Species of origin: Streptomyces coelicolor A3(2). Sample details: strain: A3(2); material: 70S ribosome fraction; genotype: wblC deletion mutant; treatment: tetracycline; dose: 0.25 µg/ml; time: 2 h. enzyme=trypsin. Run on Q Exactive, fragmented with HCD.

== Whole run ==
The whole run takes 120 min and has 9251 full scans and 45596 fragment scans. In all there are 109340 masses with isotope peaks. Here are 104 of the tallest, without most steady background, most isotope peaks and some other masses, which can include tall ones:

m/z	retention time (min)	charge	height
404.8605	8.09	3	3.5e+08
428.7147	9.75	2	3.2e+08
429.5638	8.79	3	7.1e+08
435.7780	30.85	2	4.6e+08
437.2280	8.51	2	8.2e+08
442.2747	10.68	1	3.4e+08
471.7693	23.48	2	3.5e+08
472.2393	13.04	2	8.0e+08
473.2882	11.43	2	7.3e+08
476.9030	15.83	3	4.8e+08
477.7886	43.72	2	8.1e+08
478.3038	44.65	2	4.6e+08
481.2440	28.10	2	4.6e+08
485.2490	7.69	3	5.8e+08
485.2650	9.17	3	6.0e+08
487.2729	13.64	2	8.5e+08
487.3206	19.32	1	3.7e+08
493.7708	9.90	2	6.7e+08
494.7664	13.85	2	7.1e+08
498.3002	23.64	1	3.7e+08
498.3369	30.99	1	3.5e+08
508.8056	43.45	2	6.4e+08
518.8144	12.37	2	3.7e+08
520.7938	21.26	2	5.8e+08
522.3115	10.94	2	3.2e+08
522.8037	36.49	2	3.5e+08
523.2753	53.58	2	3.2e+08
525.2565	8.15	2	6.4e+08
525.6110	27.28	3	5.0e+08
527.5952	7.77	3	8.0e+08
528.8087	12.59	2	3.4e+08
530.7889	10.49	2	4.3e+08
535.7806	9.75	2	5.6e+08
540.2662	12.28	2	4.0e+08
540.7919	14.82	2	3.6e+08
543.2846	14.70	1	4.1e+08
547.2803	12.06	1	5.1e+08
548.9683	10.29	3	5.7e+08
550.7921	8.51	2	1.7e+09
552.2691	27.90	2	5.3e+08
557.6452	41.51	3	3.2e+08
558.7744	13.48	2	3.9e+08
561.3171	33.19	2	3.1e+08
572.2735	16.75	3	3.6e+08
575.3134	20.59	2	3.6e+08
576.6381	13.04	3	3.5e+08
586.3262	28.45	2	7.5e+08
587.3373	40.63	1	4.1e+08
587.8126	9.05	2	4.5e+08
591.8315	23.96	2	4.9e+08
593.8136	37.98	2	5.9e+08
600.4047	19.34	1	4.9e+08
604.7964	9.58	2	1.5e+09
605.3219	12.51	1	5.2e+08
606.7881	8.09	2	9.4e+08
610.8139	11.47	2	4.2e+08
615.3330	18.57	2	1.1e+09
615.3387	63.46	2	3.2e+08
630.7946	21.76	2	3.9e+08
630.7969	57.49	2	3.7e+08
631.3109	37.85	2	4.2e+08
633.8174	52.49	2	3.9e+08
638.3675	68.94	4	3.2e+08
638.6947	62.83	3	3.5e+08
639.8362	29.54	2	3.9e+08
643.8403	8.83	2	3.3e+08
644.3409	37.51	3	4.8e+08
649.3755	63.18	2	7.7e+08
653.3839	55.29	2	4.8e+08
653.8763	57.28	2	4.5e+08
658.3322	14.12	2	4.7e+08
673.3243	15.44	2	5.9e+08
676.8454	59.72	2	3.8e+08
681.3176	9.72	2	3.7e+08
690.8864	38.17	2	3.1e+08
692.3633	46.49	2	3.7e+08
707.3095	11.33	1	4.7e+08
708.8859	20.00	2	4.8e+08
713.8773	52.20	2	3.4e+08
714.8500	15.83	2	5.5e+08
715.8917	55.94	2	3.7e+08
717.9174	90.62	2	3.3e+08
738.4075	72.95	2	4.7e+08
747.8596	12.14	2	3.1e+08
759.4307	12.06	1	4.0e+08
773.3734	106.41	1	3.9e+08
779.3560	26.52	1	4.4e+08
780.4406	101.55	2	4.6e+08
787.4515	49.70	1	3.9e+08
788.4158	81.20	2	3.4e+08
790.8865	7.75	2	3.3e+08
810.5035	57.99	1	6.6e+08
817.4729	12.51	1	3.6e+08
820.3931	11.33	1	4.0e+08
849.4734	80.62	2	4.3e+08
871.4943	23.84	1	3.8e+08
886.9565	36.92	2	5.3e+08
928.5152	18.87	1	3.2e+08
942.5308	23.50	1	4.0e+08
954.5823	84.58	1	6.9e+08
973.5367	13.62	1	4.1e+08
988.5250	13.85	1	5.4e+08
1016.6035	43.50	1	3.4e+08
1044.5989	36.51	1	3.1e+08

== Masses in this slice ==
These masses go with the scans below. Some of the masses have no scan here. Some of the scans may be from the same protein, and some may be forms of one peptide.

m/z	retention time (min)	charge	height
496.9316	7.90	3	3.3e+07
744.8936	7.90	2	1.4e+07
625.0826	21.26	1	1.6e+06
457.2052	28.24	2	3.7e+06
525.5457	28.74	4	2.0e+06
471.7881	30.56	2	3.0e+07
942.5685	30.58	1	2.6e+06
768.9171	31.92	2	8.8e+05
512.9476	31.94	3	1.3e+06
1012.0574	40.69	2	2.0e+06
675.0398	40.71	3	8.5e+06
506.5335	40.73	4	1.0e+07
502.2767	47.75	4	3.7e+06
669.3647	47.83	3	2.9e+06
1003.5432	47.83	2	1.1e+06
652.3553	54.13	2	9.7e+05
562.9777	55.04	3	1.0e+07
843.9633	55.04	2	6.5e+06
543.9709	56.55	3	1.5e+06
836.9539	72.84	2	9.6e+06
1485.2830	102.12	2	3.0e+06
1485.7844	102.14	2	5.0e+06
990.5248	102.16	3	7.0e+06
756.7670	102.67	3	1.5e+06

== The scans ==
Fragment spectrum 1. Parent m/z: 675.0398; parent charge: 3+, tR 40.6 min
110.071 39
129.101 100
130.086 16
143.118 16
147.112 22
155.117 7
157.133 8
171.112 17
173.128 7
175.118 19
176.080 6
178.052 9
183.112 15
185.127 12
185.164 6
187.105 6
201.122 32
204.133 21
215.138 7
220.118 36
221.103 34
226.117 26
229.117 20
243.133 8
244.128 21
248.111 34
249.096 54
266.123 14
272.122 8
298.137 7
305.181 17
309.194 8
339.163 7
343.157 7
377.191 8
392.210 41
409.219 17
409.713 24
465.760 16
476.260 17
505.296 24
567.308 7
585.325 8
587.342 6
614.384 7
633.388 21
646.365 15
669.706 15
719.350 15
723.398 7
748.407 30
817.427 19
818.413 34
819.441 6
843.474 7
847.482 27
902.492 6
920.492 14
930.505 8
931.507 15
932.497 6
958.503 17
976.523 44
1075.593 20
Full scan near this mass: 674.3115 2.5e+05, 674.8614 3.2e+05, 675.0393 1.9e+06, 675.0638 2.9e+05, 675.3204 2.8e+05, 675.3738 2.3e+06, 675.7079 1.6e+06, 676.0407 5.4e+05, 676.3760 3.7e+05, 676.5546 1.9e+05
Assignments:
- y(1)-H2O, 129.101
- b(2)-NH3, 249.096
- y(9), 976.523
- y(4), 392.210
- imm(H), 110.071
- b(2)-H2O, 248.111
- b(8)-NH3, 818.413
- int. IS, 201.122
- y(7), 748.407
- y(8), 847.482
- b(8)-NH3++, 409.713
- y(5), 505.296
- y(1), 147.112
- y(6), 633.388
- y(2), 204.133
- int. DK, 244.128
- y(10), 1075.593
- int. DI, 229.117
- b(8)-H2O, 817.427
- int. VA, 171.112
- y(3), 305.181
- b(4)-NH3, 476.260
- b(8)-H2O++, 409.219
- y(1)-NH3, 130.086
- b(9)-H2O++, 465.760
- int. VA-CO, 143.118
- b(6)-NH3, 646.365
- int. IS-H2O, 183.112
- b(2), 266.123
- b(9)-H2O, 930.505
- b(3)-NH3, 377.191
- int. VGD, 272.122
- int. AVGD, 343.157
- int. IS-CO, 173.128
- y(2)-NH3, 187.105
Leading candidate: QHKVAVGDIVEVDKISTGK - 0.99
From: Large ribosomal subunit protein bL21 (rplU, Q9L1I0)

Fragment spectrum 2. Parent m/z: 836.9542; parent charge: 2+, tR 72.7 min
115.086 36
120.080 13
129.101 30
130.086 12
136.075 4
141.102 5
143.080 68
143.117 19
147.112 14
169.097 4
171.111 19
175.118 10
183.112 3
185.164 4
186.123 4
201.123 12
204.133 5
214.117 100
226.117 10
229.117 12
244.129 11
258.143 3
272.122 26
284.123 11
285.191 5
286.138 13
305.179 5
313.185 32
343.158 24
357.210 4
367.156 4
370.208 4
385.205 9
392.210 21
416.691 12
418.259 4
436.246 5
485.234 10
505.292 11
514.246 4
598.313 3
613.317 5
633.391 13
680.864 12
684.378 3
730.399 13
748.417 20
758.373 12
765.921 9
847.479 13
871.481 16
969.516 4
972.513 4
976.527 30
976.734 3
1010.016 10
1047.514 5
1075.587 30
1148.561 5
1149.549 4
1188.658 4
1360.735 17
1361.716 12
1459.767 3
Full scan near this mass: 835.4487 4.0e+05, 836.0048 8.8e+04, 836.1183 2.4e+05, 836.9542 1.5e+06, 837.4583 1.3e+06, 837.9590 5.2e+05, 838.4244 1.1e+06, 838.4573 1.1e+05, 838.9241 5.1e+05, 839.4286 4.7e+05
Against scan 1, the neutral mass is about 350.20 Da lighter. The peaks in common include that scan's y(3), y(4), y(5), y(6), y(7), y(8), y(9) and y(10).
Assignments:
- b(2), 214.117
- b(1), 143.080
- a(1), 115.086
- b(3), 313.185
- y(9), 976.527
- y(10), 1075.587
- y(1)-H2O, 129.101
- int. VGD, 272.122
- int. AVGD, 343.158
- y(4), 392.210
- y(7), 748.417
- int. AV, 171.111
- int. AV-CO, 143.117
- y(13), 1360.735
- y(1), 147.112
- y(6), 633.391
- int. GDI, 286.138
- y(14)++, 730.399
- y(8), 847.479
- int. IS, 201.123
- y(1)-NH3, 130.086
- y(13)++, 680.864
- int. DI, 229.117
- int. DK, 244.129
- y(5), 505.292
- b(5), 485.234
- y(15)++, 765.921
- int. VGDI, 385.205
- y(2), 204.133
- y(3), 305.179
- a(3), 285.191
- a(2), 186.123
- int. DKI, 357.210
- b(4), 370.208
- y(11), 1188.658
- b(6), 598.313
- int. IS-H2O, 183.112
- y(14), 1459.767
Leading candidate: (+43.01)-VAVGDIVEVDKISTGK - 0.90
From: Large ribosomal subunit protein bL21 (rplU, Q9L1I0)

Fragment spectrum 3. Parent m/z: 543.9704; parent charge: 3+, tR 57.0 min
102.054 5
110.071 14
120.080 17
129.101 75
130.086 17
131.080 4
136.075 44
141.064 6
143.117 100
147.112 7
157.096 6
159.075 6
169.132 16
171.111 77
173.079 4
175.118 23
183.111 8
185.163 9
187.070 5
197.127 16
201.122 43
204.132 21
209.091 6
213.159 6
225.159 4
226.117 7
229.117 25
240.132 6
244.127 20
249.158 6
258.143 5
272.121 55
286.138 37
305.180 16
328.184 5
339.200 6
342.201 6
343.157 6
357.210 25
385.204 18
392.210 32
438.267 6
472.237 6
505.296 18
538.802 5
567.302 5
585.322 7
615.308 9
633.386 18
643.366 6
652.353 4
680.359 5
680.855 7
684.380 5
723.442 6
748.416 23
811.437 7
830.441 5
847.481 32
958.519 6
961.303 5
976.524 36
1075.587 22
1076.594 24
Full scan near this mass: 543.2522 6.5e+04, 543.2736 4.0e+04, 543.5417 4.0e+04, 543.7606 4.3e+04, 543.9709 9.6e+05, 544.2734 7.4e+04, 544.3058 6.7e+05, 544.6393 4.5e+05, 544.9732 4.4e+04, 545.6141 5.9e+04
Compared with scan 2, the neutral mass is about 43.00 Da lighter. The peaks in common include that scan's y(3), y(4), y(5), y(6), y(7), y(8), y(9) and y(10). Moved by the same mass: that scan's b(2) to 171.111.
Assignments:
- a(2), 143.117
- b(2), 171.111
- y(1)-H2O, 129.101
- int. VGD, 272.121
- int. IS, 201.122
- int. GDI, 286.138
- y(9), 976.524
- y(8), 847.481
- y(4), 392.210
- int. DKI, 357.210
- int. DI, 229.117
- y(10) isotope, 1076.594
- y(7), 748.416
- y(10), 1075.587
- y(2), 204.132
- int. DK, 244.127
- y(6), 633.386
- int. VGDI, 385.204
- y(5), 505.296
- y(1)-NH3, 130.086
- y(3), 305.180
- int. IV-CO, 185.163
- int. IS-H2O, 183.111
- y(1), 147.112
- int. IV, 213.159
- int. IVE, 342.201
- int. AVGD, 343.157
- int. EVDK, 472.237
- y(9)-H2O, 958.519
- int. VG, 157.096
- int. TG, 159.075
- int. TG-H2O, 141.064
- int. DIV, 328.184
- imm(E), 102.054
- y(12)++, 652.353
- int. TG-CO, 131.080
Leading candidate: VAVGDIVEVDKISTGK - 0.99
From: Large ribosomal subunit protein bL21 (rplU, Q9L1I0)

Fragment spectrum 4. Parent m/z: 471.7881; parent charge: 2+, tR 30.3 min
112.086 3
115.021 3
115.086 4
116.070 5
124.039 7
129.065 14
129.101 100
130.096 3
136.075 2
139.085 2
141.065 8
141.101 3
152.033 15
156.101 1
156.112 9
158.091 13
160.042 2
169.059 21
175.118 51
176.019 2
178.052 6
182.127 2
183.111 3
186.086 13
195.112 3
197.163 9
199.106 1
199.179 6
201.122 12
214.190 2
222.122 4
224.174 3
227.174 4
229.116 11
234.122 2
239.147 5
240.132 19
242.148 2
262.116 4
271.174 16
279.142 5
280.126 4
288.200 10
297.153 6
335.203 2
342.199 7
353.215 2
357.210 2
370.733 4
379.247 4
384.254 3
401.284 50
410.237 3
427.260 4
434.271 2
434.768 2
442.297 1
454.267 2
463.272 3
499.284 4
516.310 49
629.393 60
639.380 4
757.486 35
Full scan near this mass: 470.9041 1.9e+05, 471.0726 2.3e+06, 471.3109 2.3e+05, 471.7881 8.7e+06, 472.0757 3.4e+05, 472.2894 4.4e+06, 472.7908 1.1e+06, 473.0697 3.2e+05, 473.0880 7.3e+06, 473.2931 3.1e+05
Assignments:
- y(5), 629.393
- y(1), 175.118
- y(3), 401.284
- y(4), 516.310
- y(6), 757.486
- b(2)-NH3, 169.059
- y(2)-NH3, 271.174
- a(2), 158.091
- b(2), 186.086
- int. ID-CO, 201.122
- int. ID, 229.116
- y(2), 288.200
- int. IDI, 342.199
- int. IL-CO, 199.179
- b(3)-NH3, 297.153
- y(4)-NH3, 499.284
- y(6)++, 379.247
- y(6)-NH3++, 370.733
- b(4), 427.260
- int. IL, 227.174
- imm(R-NH3), 112.086
- b(4)-NH3, 410.237
- y(3)-NH3, 384.254
- parent-NH3++, 463.272
- int. KID, 357.210
- y(7)-H2O++, 434.271
Leading candidate: GQKIDILR - 0.99
From: Large ribosomal subunit protein bL21 (rplU, Q9L1I0)

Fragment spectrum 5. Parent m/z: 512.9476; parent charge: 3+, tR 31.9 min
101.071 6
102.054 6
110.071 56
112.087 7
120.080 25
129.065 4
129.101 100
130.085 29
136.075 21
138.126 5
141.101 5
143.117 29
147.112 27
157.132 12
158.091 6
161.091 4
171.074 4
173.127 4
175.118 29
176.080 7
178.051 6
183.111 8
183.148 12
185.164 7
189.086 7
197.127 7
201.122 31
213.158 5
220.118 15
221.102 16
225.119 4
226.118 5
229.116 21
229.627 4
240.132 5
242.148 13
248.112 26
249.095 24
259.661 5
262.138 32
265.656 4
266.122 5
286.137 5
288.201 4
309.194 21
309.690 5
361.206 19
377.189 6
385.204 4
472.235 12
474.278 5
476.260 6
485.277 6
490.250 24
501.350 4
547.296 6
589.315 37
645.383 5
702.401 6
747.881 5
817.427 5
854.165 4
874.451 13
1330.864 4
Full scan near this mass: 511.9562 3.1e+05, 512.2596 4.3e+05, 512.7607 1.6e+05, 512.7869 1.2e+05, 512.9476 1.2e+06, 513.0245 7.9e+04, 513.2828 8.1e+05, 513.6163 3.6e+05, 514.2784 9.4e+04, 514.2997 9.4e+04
Relative to scan 1, this peptide measures about 486.28 Da lighter. Shared peaks include that scan's b(2) and y(1). Shifted by that mass: that scan's y(7) to 262.138 (y(2) here), y(8) to 361.206 (y(3) here), y(9) to 490.250 (y(4) here), y(10) to 589.315 (y(5) here).
Assignments:
- y(1)-H2O, 129.101
- imm(H), 110.071
- y(5), 589.315
- y(2), 262.138
- int. DI-CO, 201.122
- y(1)-NH3, 130.085
- y(1), 147.112
- b(2)-H2O, 248.112
- y(4), 490.250
- b(2)-NH3, 249.095
- int. DI, 229.116
- y(3), 361.206
- y(8), 874.451
- y(4)-H2O, 472.235
- int. IV-CO, 185.164
- imm(E), 102.054
- b(3)-NH3, 377.189
- a(1), 101.071
- b(4)-NH3, 476.260
- y(6), 702.401
- b(5)-NH3, 547.296
- int. GDI, 286.137
- y(7), 817.427
- b(2), 266.122
- b(6)-H2O, 645.383
- int. IV, 213.158
- int. VGDI, 385.204
Leading candidate: QHKVAVGDIVEVDK - 0.99
From: Large ribosomal subunit protein bL21 (rplU, Q9L1I0)

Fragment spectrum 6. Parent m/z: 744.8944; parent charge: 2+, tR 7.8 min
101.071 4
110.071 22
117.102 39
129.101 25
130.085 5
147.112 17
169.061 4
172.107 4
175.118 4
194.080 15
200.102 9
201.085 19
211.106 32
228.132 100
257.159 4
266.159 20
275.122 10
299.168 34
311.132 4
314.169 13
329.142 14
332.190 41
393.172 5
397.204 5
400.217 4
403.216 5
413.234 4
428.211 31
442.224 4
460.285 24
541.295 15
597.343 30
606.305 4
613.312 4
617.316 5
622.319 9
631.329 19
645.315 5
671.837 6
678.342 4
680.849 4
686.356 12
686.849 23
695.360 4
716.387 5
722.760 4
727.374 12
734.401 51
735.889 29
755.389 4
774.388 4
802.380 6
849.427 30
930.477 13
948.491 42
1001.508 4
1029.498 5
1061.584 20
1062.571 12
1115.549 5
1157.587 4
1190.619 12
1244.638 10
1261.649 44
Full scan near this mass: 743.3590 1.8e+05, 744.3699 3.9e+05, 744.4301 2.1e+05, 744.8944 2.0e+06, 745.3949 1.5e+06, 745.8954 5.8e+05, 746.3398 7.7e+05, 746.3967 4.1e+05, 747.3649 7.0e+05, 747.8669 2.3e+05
Assignments:
- b(2), 228.132
- y(6), 734.401
- y(11), 1261.649
- y(8), 948.491
- y(3), 332.190
- b(3), 299.168
- b(2)-NH3, 211.106
- b(4), 428.211
- y(5), 597.343
- y(7), 849.427
- parent-H2O++, 735.889
- y(1)-H2O, 129.101
- y(4), 460.285
- y(12)-NH3++, 686.849
- imm(H), 110.071
- int. HK, 266.159
- y(9), 1061.584
- int. AE, 201.085
- y(11)++, 631.329
- y(1), 147.112
- b(5), 541.295
- int. QAE, 329.142
- y(8)-H2O, 930.477
- int. AEI, 314.169
- y(12)-H2O++, 686.356
- y(10), 1190.619
- int. HH, 275.122
- y(11)-NH3, 1244.638
- int. QA, 200.102
- b(12)++, 671.837
- b(9), 1029.498
- int. HHK, 403.216
- y(1)-NH3, 130.085
- int. QAE-H2O, 311.132
- y(12)++, 695.360
- imm(Q), 101.071
- a(9), 1001.508
- y(2)-H2O, 257.159
- int. QA-CO, 172.107
- int. QAEI, 442.224
- a(4), 400.217
- b(7), 755.389
- int. AEIV, 413.234
Leading candidate: VQAEIVDHHKGQK - 0.99
From: Large ribosomal subunit protein bL21 (rplU, Q9L1I0)

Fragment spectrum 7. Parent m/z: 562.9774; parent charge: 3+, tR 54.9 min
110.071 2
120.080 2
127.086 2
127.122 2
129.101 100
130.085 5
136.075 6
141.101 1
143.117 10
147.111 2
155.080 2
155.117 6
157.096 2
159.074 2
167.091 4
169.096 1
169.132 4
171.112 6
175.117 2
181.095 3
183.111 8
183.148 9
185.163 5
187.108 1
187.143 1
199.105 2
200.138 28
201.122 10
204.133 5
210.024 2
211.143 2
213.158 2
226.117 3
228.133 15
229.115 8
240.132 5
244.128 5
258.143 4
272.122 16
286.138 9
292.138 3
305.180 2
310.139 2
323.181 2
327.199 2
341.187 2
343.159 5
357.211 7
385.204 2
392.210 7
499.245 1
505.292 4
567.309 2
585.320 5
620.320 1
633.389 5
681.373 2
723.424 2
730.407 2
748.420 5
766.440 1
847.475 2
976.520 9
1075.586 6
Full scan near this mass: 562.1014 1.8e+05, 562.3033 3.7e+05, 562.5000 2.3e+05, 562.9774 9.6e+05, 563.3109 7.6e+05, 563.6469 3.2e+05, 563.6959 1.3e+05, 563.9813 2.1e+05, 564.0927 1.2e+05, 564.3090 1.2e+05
Compared with scan 3, this peptide measures about 57.02 Da heavier. Shared peaks include scan 3's y(3), y(4), y(5), y(6), y(7), y(8), y(9) and y(10). Moved by the same mass: that scan's b(2) to 228.133.
Assignments:
- a(1), 129.101
- a(2), 200.138
- int. VGD, 272.122
- b(2), 228.133
- int. AV-CO, 143.117
- int. IS, 201.122
- int. GDI, 286.138
- y(9), 976.520
- int. DI, 229.115
- int. IS-H2O, 183.111
- int. DKI, 357.211
- y(4), 392.210
- int. AV, 171.112
- y(10), 1075.586
- int. IV-CO, 185.163
- y(1)-NH3, 130.085
- y(2), 204.133
- int. DK, 244.128
- y(6), 633.389
- int. AVGD, 343.159
- y(7), 748.420
- y(5), 505.292
- y(1), 147.111
- y(8), 847.475
- int. TG, 159.074
- y(14)++, 730.407
- int. VGDI, 385.204
- y(3), 305.180
- b(3), 327.199
- int. IV, 213.158
- b(1), 157.096
- b(5), 499.245
- y(2)-NH3, 187.108
Leading candidate: (+57.02)-VAVGDIVEVDKISTGK - 0.85; something unlisted - 0.15
From: Large ribosomal subunit protein bL21 (rplU, Q9L1I0)

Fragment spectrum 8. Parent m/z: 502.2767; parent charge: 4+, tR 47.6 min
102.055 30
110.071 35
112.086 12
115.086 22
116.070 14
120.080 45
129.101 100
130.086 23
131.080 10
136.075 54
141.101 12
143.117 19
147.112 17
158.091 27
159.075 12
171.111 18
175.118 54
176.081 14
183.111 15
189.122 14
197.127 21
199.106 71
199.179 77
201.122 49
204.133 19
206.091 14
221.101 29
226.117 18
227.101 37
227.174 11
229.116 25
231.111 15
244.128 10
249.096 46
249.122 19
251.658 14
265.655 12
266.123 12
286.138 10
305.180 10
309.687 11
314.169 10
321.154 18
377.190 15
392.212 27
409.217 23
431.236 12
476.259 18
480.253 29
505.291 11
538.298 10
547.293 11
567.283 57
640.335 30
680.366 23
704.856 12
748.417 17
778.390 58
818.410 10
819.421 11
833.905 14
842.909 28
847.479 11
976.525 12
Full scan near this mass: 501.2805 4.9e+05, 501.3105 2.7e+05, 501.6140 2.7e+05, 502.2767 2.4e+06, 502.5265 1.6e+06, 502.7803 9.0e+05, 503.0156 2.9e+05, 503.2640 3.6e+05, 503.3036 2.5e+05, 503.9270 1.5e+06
Relative to scan 1, this peptide measures about 17.02 Da lighter. Recurring here: that scan's y(1), y(2), y(3), y(4), y(5), y(7), y(8) and y(9). Moved by the same mass: scan 1's b(2) to 249.096.
Assignments:
- y(1)-H2O, 129.101
- b(2), 249.096
- imm(H), 110.071
- imm(E), 102.055
- y(9)-NH3++, 480.253
- a(2), 221.101
- y(4), 392.212
- y(1)-NH3, 130.086
- y(2), 204.133
- b(4), 476.259
- y(1), 147.112
- y(7), 748.417
- b(3), 377.190
- y(9), 976.525
- b(5), 547.293
- y(5), 505.291
- y(8), 847.479
- b(8), 818.410
- y(3), 305.180
- y(10)++, 538.298
- int. GDI, 286.138
Leading candidate: (-17.03)-QHKVAVGDIVEVDKISTGK - 0.99
From: Large ribosomal subunit protein bL21 (rplU, Q9L1I0)

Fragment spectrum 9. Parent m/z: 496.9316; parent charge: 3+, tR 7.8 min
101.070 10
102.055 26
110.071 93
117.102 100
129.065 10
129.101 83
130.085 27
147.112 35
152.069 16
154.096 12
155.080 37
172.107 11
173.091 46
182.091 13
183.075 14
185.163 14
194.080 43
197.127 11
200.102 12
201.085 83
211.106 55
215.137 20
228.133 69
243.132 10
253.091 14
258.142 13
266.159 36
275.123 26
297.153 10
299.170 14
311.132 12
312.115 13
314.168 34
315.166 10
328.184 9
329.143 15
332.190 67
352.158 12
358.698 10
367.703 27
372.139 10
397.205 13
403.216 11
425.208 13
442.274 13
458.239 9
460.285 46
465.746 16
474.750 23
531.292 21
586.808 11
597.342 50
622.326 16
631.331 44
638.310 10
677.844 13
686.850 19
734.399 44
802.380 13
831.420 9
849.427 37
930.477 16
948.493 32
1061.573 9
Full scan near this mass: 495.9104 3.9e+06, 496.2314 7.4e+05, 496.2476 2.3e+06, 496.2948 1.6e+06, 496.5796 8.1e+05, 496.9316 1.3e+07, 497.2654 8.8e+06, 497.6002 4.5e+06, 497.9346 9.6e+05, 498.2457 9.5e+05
Same neutral mass as scan 6, at another charge and at about the same time. Recurring here: scan 6's y(3), y(4), y(5), y(6), y(7), y(8), y(9) and y(11)++.
Assignments:
- imm(H), 110.071
- int. AE, 201.085
- y(1)-H2O, 129.101
- b(2), 228.133
- y(3), 332.190
- b(2)-NH3, 211.106
- y(5), 597.342
- int. AE-CO, 173.091
- y(4), 460.285
- y(6), 734.399
- y(11)++, 631.331
- y(7), 849.427
- int. HK, 266.159
- y(1), 147.112
- int. AEI, 314.168
- y(8), 948.493
- y(1)-NH3, 130.085
- y(6)++, 367.703
- int. HH, 275.123
- imm(E), 102.055
- y(8)++, 474.750
- y(9)++, 531.292
- int. EI-CO, 215.137
- y(12)-NH3++, 686.850
- y(8)-H2O, 930.477
- y(11)-H2O++, 622.326
- y(8)-H2O++, 465.746
- int. QAE, 329.143
- int. AE-H2O, 183.075
- b(3), 299.170
- int. DH, 253.091
- y(4)-H2O, 442.274
- y(2)-NH3, 258.142
- int. VDH, 352.158
- int. QA, 200.102
- int. QAE-H2O, 311.132
- y(10)-H2O++, 586.808
- int. HHK, 403.216
- int. QA-CO, 172.107
- imm(Q), 101.070
- int. EI, 243.132
- y(3)-NH3, 315.166
- y(7)-H2O, 831.420
- int. IVD, 328.184
- y(9), 1061.573
Leading candidate: VQAEIVDHHKGQK - 0.99
From: Large ribosomal subunit protein bL21 (rplU, Q9L1I0)

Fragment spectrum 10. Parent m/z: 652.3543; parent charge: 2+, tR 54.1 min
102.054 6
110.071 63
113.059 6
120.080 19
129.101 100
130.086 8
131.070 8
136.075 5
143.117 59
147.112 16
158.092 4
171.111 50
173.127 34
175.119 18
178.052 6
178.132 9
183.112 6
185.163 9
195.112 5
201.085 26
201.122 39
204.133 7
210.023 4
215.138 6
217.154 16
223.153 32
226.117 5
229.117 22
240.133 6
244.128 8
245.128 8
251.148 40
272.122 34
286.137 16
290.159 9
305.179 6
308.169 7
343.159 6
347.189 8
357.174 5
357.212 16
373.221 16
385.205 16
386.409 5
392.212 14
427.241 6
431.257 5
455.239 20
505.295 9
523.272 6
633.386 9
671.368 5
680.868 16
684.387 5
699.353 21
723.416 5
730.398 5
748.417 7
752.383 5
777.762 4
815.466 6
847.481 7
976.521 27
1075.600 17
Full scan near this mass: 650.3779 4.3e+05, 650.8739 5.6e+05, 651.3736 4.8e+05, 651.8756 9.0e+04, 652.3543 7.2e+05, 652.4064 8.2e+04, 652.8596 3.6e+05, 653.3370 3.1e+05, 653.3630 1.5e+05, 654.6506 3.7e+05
Relative to scan 3, this peptide measures about 326.20 Da lighter. The peaks in common include that scan's y(3), y(4), y(5), y(6), y(7), y(8), y(9) and y(10).
Assignments:
- y(1)-H2O, 129.101
- a(2), 201.122
- y(9), 976.521
- b(2), 229.117
- y(10), 1075.600
- y(1), 147.112
- y(4), 392.212
- y(5), 505.295
- y(6), 633.386
- y(1)-NH3, 130.086
- y(8), 847.481
- y(2), 204.133
- y(7), 748.417
- y(3), 305.179
- imm(E), 102.054
- y(7)-H2O, 730.398
Leading candidate: DIVEVDKISTGK - 0.99
From: Large ribosomal subunit protein bL21 (rplU, Q9L1I0)

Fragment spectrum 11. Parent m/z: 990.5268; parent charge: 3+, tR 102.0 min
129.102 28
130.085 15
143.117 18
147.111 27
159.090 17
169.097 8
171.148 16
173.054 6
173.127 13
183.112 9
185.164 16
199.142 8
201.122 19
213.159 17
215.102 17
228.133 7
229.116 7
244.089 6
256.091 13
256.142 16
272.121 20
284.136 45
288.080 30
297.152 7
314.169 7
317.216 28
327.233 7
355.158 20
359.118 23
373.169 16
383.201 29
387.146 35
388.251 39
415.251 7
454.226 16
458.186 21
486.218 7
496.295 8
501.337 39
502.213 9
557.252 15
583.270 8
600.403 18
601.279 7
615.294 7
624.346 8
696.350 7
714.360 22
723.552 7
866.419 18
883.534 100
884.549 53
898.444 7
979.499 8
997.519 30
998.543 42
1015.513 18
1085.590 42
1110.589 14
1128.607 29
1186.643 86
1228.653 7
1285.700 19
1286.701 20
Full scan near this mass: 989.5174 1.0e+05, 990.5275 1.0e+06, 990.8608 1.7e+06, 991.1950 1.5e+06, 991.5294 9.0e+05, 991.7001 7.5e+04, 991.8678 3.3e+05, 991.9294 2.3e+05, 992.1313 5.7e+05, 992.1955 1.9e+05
Assignments:
- y(8), 883.534
- y(11), 1186.643
- int. PW, 284.136
- y(10), 1085.590
- y(5), 501.337
- y(4), 388.251
- int. VDGD, 387.146
- b(10)-H2O, 997.519
- int. DGD, 288.080
- b(11), 1128.607
- y(3), 317.216
- a(2), 129.102
- y(1), 147.111
- int. DGDA, 359.118
- b(7), 714.360
- b(3), 272.121
- b(4)-H2O, 355.158
- y(12) isotope, 1286.701
- int. TV, 201.122
- y(12), 1285.700
- b(10), 1015.513
- y(6), 600.403
- int. LV, 213.159
- int. VD, 215.102
- imm(W), 159.090
- int. LV-CO, 185.164
- int. VV-CO, 171.148
- int. PW-CO, 256.142
- b(4), 373.169
- b(5)-H2O, 454.226
- y(1)-NH3, 130.085
- b(11)-H2O, 1110.589
- int. TV-CO, 173.127
- int. TV-H2O, 183.112
- int. VV, 199.142
- b(6)-H2O, 583.270
- int. PWVLAG, 624.346
- int. LSTL, 415.251
- b(6), 601.279
- int. VVD, 314.169
- b(7)-H2O, 696.350
- int. VE, 229.116
- int. GD, 173.054
- int. GDA, 244.089
Leading candidate: VGDTVELSTLLVVDGDAVTSDPWVLAGIK - 0.99
From: Large ribosomal subunit protein bL21 (rplU, Q9L1I0)

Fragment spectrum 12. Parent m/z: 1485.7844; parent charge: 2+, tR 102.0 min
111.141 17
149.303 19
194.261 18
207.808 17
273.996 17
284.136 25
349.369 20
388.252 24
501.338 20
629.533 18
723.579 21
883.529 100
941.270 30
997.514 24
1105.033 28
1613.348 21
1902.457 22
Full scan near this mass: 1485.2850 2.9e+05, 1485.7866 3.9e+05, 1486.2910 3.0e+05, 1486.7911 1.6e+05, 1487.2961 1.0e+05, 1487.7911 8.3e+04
Assignments:
- y(8), 883.529
- b(10)-H2O, 997.514
- y(4), 388.252
- y(5), 501.338
Leading candidate: VGDTVELSTLLVVDGDAVTSDPWVLAGIK with an M+1 precursor - 0.60; something unlisted - 0.40
From: Large ribosomal subunit protein bL21 (rplU, Q9L1I0), if the peptide is right

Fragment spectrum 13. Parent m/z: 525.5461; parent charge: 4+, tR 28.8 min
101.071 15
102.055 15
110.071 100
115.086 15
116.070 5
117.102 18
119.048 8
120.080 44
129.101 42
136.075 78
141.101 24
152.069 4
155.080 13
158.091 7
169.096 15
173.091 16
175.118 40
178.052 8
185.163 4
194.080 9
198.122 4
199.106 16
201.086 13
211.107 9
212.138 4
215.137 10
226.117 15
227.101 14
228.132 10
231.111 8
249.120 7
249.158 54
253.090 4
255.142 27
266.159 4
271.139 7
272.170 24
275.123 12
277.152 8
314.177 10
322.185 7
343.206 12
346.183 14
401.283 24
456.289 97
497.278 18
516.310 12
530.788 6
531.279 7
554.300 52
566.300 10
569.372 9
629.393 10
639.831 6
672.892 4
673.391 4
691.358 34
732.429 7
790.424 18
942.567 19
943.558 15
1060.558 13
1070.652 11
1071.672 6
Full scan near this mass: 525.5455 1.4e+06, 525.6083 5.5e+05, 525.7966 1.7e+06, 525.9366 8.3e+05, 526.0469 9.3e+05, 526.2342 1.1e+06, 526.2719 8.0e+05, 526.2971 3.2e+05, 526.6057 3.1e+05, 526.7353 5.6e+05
Relative to scan 6, this peptide measures about 610.38 Da heavier. Recurring here: scan 6's b(2). Moved by the same mass: that scan's y(3) to 942.567 (y(8) here), y(4) to 1070.652 (y(9) here).
Assignments:
- imm(H), 110.071
- y(1), 175.118
- y(3), 401.283
- y(8), 942.567
- imm(Q), 101.071
- imm(E), 102.055
- y(4), 516.310
- y(9), 1070.652
- int. KGQ, 314.177
- y(5), 629.393
- b(2), 228.132
- b(2)-NH3, 211.107
- y(1)-NH3, 158.091
- y(11)++ isotope, 673.391
- y(11)++, 672.892
Leading candidate: VQAEIVDHHKGQKIDILR - 0.90
From: Large ribosomal subunit protein bL21 (rplU, Q9L1I0)

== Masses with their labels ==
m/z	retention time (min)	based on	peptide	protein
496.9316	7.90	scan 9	VQAEIVDHHKGQK	rplU
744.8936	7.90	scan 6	VQAEIVDHHKGQK	rplU
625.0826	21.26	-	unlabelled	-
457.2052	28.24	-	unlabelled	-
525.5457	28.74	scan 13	VQAEIVDHHKGQKIDILR	rplU
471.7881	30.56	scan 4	GQKIDILR	rplU
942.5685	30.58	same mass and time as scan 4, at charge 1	GQKIDILR	rplU
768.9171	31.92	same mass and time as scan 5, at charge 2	QHKVAVGDIVEVDK	rplU
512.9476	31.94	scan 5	QHKVAVGDIVEVDK	rplU
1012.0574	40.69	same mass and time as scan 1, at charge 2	QHKVAVGDIVEVDKISTGK	rplU
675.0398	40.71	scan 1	QHKVAVGDIVEVDKISTGK	rplU
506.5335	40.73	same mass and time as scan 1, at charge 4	QHKVAVGDIVEVDKISTGK	rplU
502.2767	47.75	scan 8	(-17.03)-QHKVAVGDIVEVDKISTGK	rplU
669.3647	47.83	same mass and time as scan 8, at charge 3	(-17.03)-QHKVAVGDIVEVDKISTGK	rplU
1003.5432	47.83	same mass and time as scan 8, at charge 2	(-17.03)-QHKVAVGDIVEVDKISTGK	rplU
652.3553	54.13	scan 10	DIVEVDKISTGK	rplU
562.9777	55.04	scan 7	(+57.02)-VAVGDIVEVDKISTGK	rplU
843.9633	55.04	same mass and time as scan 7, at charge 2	(+57.02)-VAVGDIVEVDKISTGK	rplU
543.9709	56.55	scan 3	VAVGDIVEVDKISTGK	rplU
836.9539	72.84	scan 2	(+43.01)-VAVGDIVEVDKISTGK	rplU
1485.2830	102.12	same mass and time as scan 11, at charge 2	VGDTVELSTLLVVDGDAVTSDPWVLAGIK	rplU
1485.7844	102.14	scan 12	VGDTVELSTLLVVDGDAVTSDPWVLAGIK with an M+1 precursor (uncertain)	rplU, if the peptide is right
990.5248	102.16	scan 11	VGDTVELSTLLVVDGDAVTSDPWVLAGIK	rplU
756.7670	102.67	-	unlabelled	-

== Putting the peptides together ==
- Scans 1, 2, 3, 4, 5, 6, 7, 8, 9, 10, 11 and 13: 8 peptides of Large ribosomal subunit protein bL21 (rplU, Q9L1I0). These scans cover residues 11-76 of its 106 residues. Scan 12 may belong here too.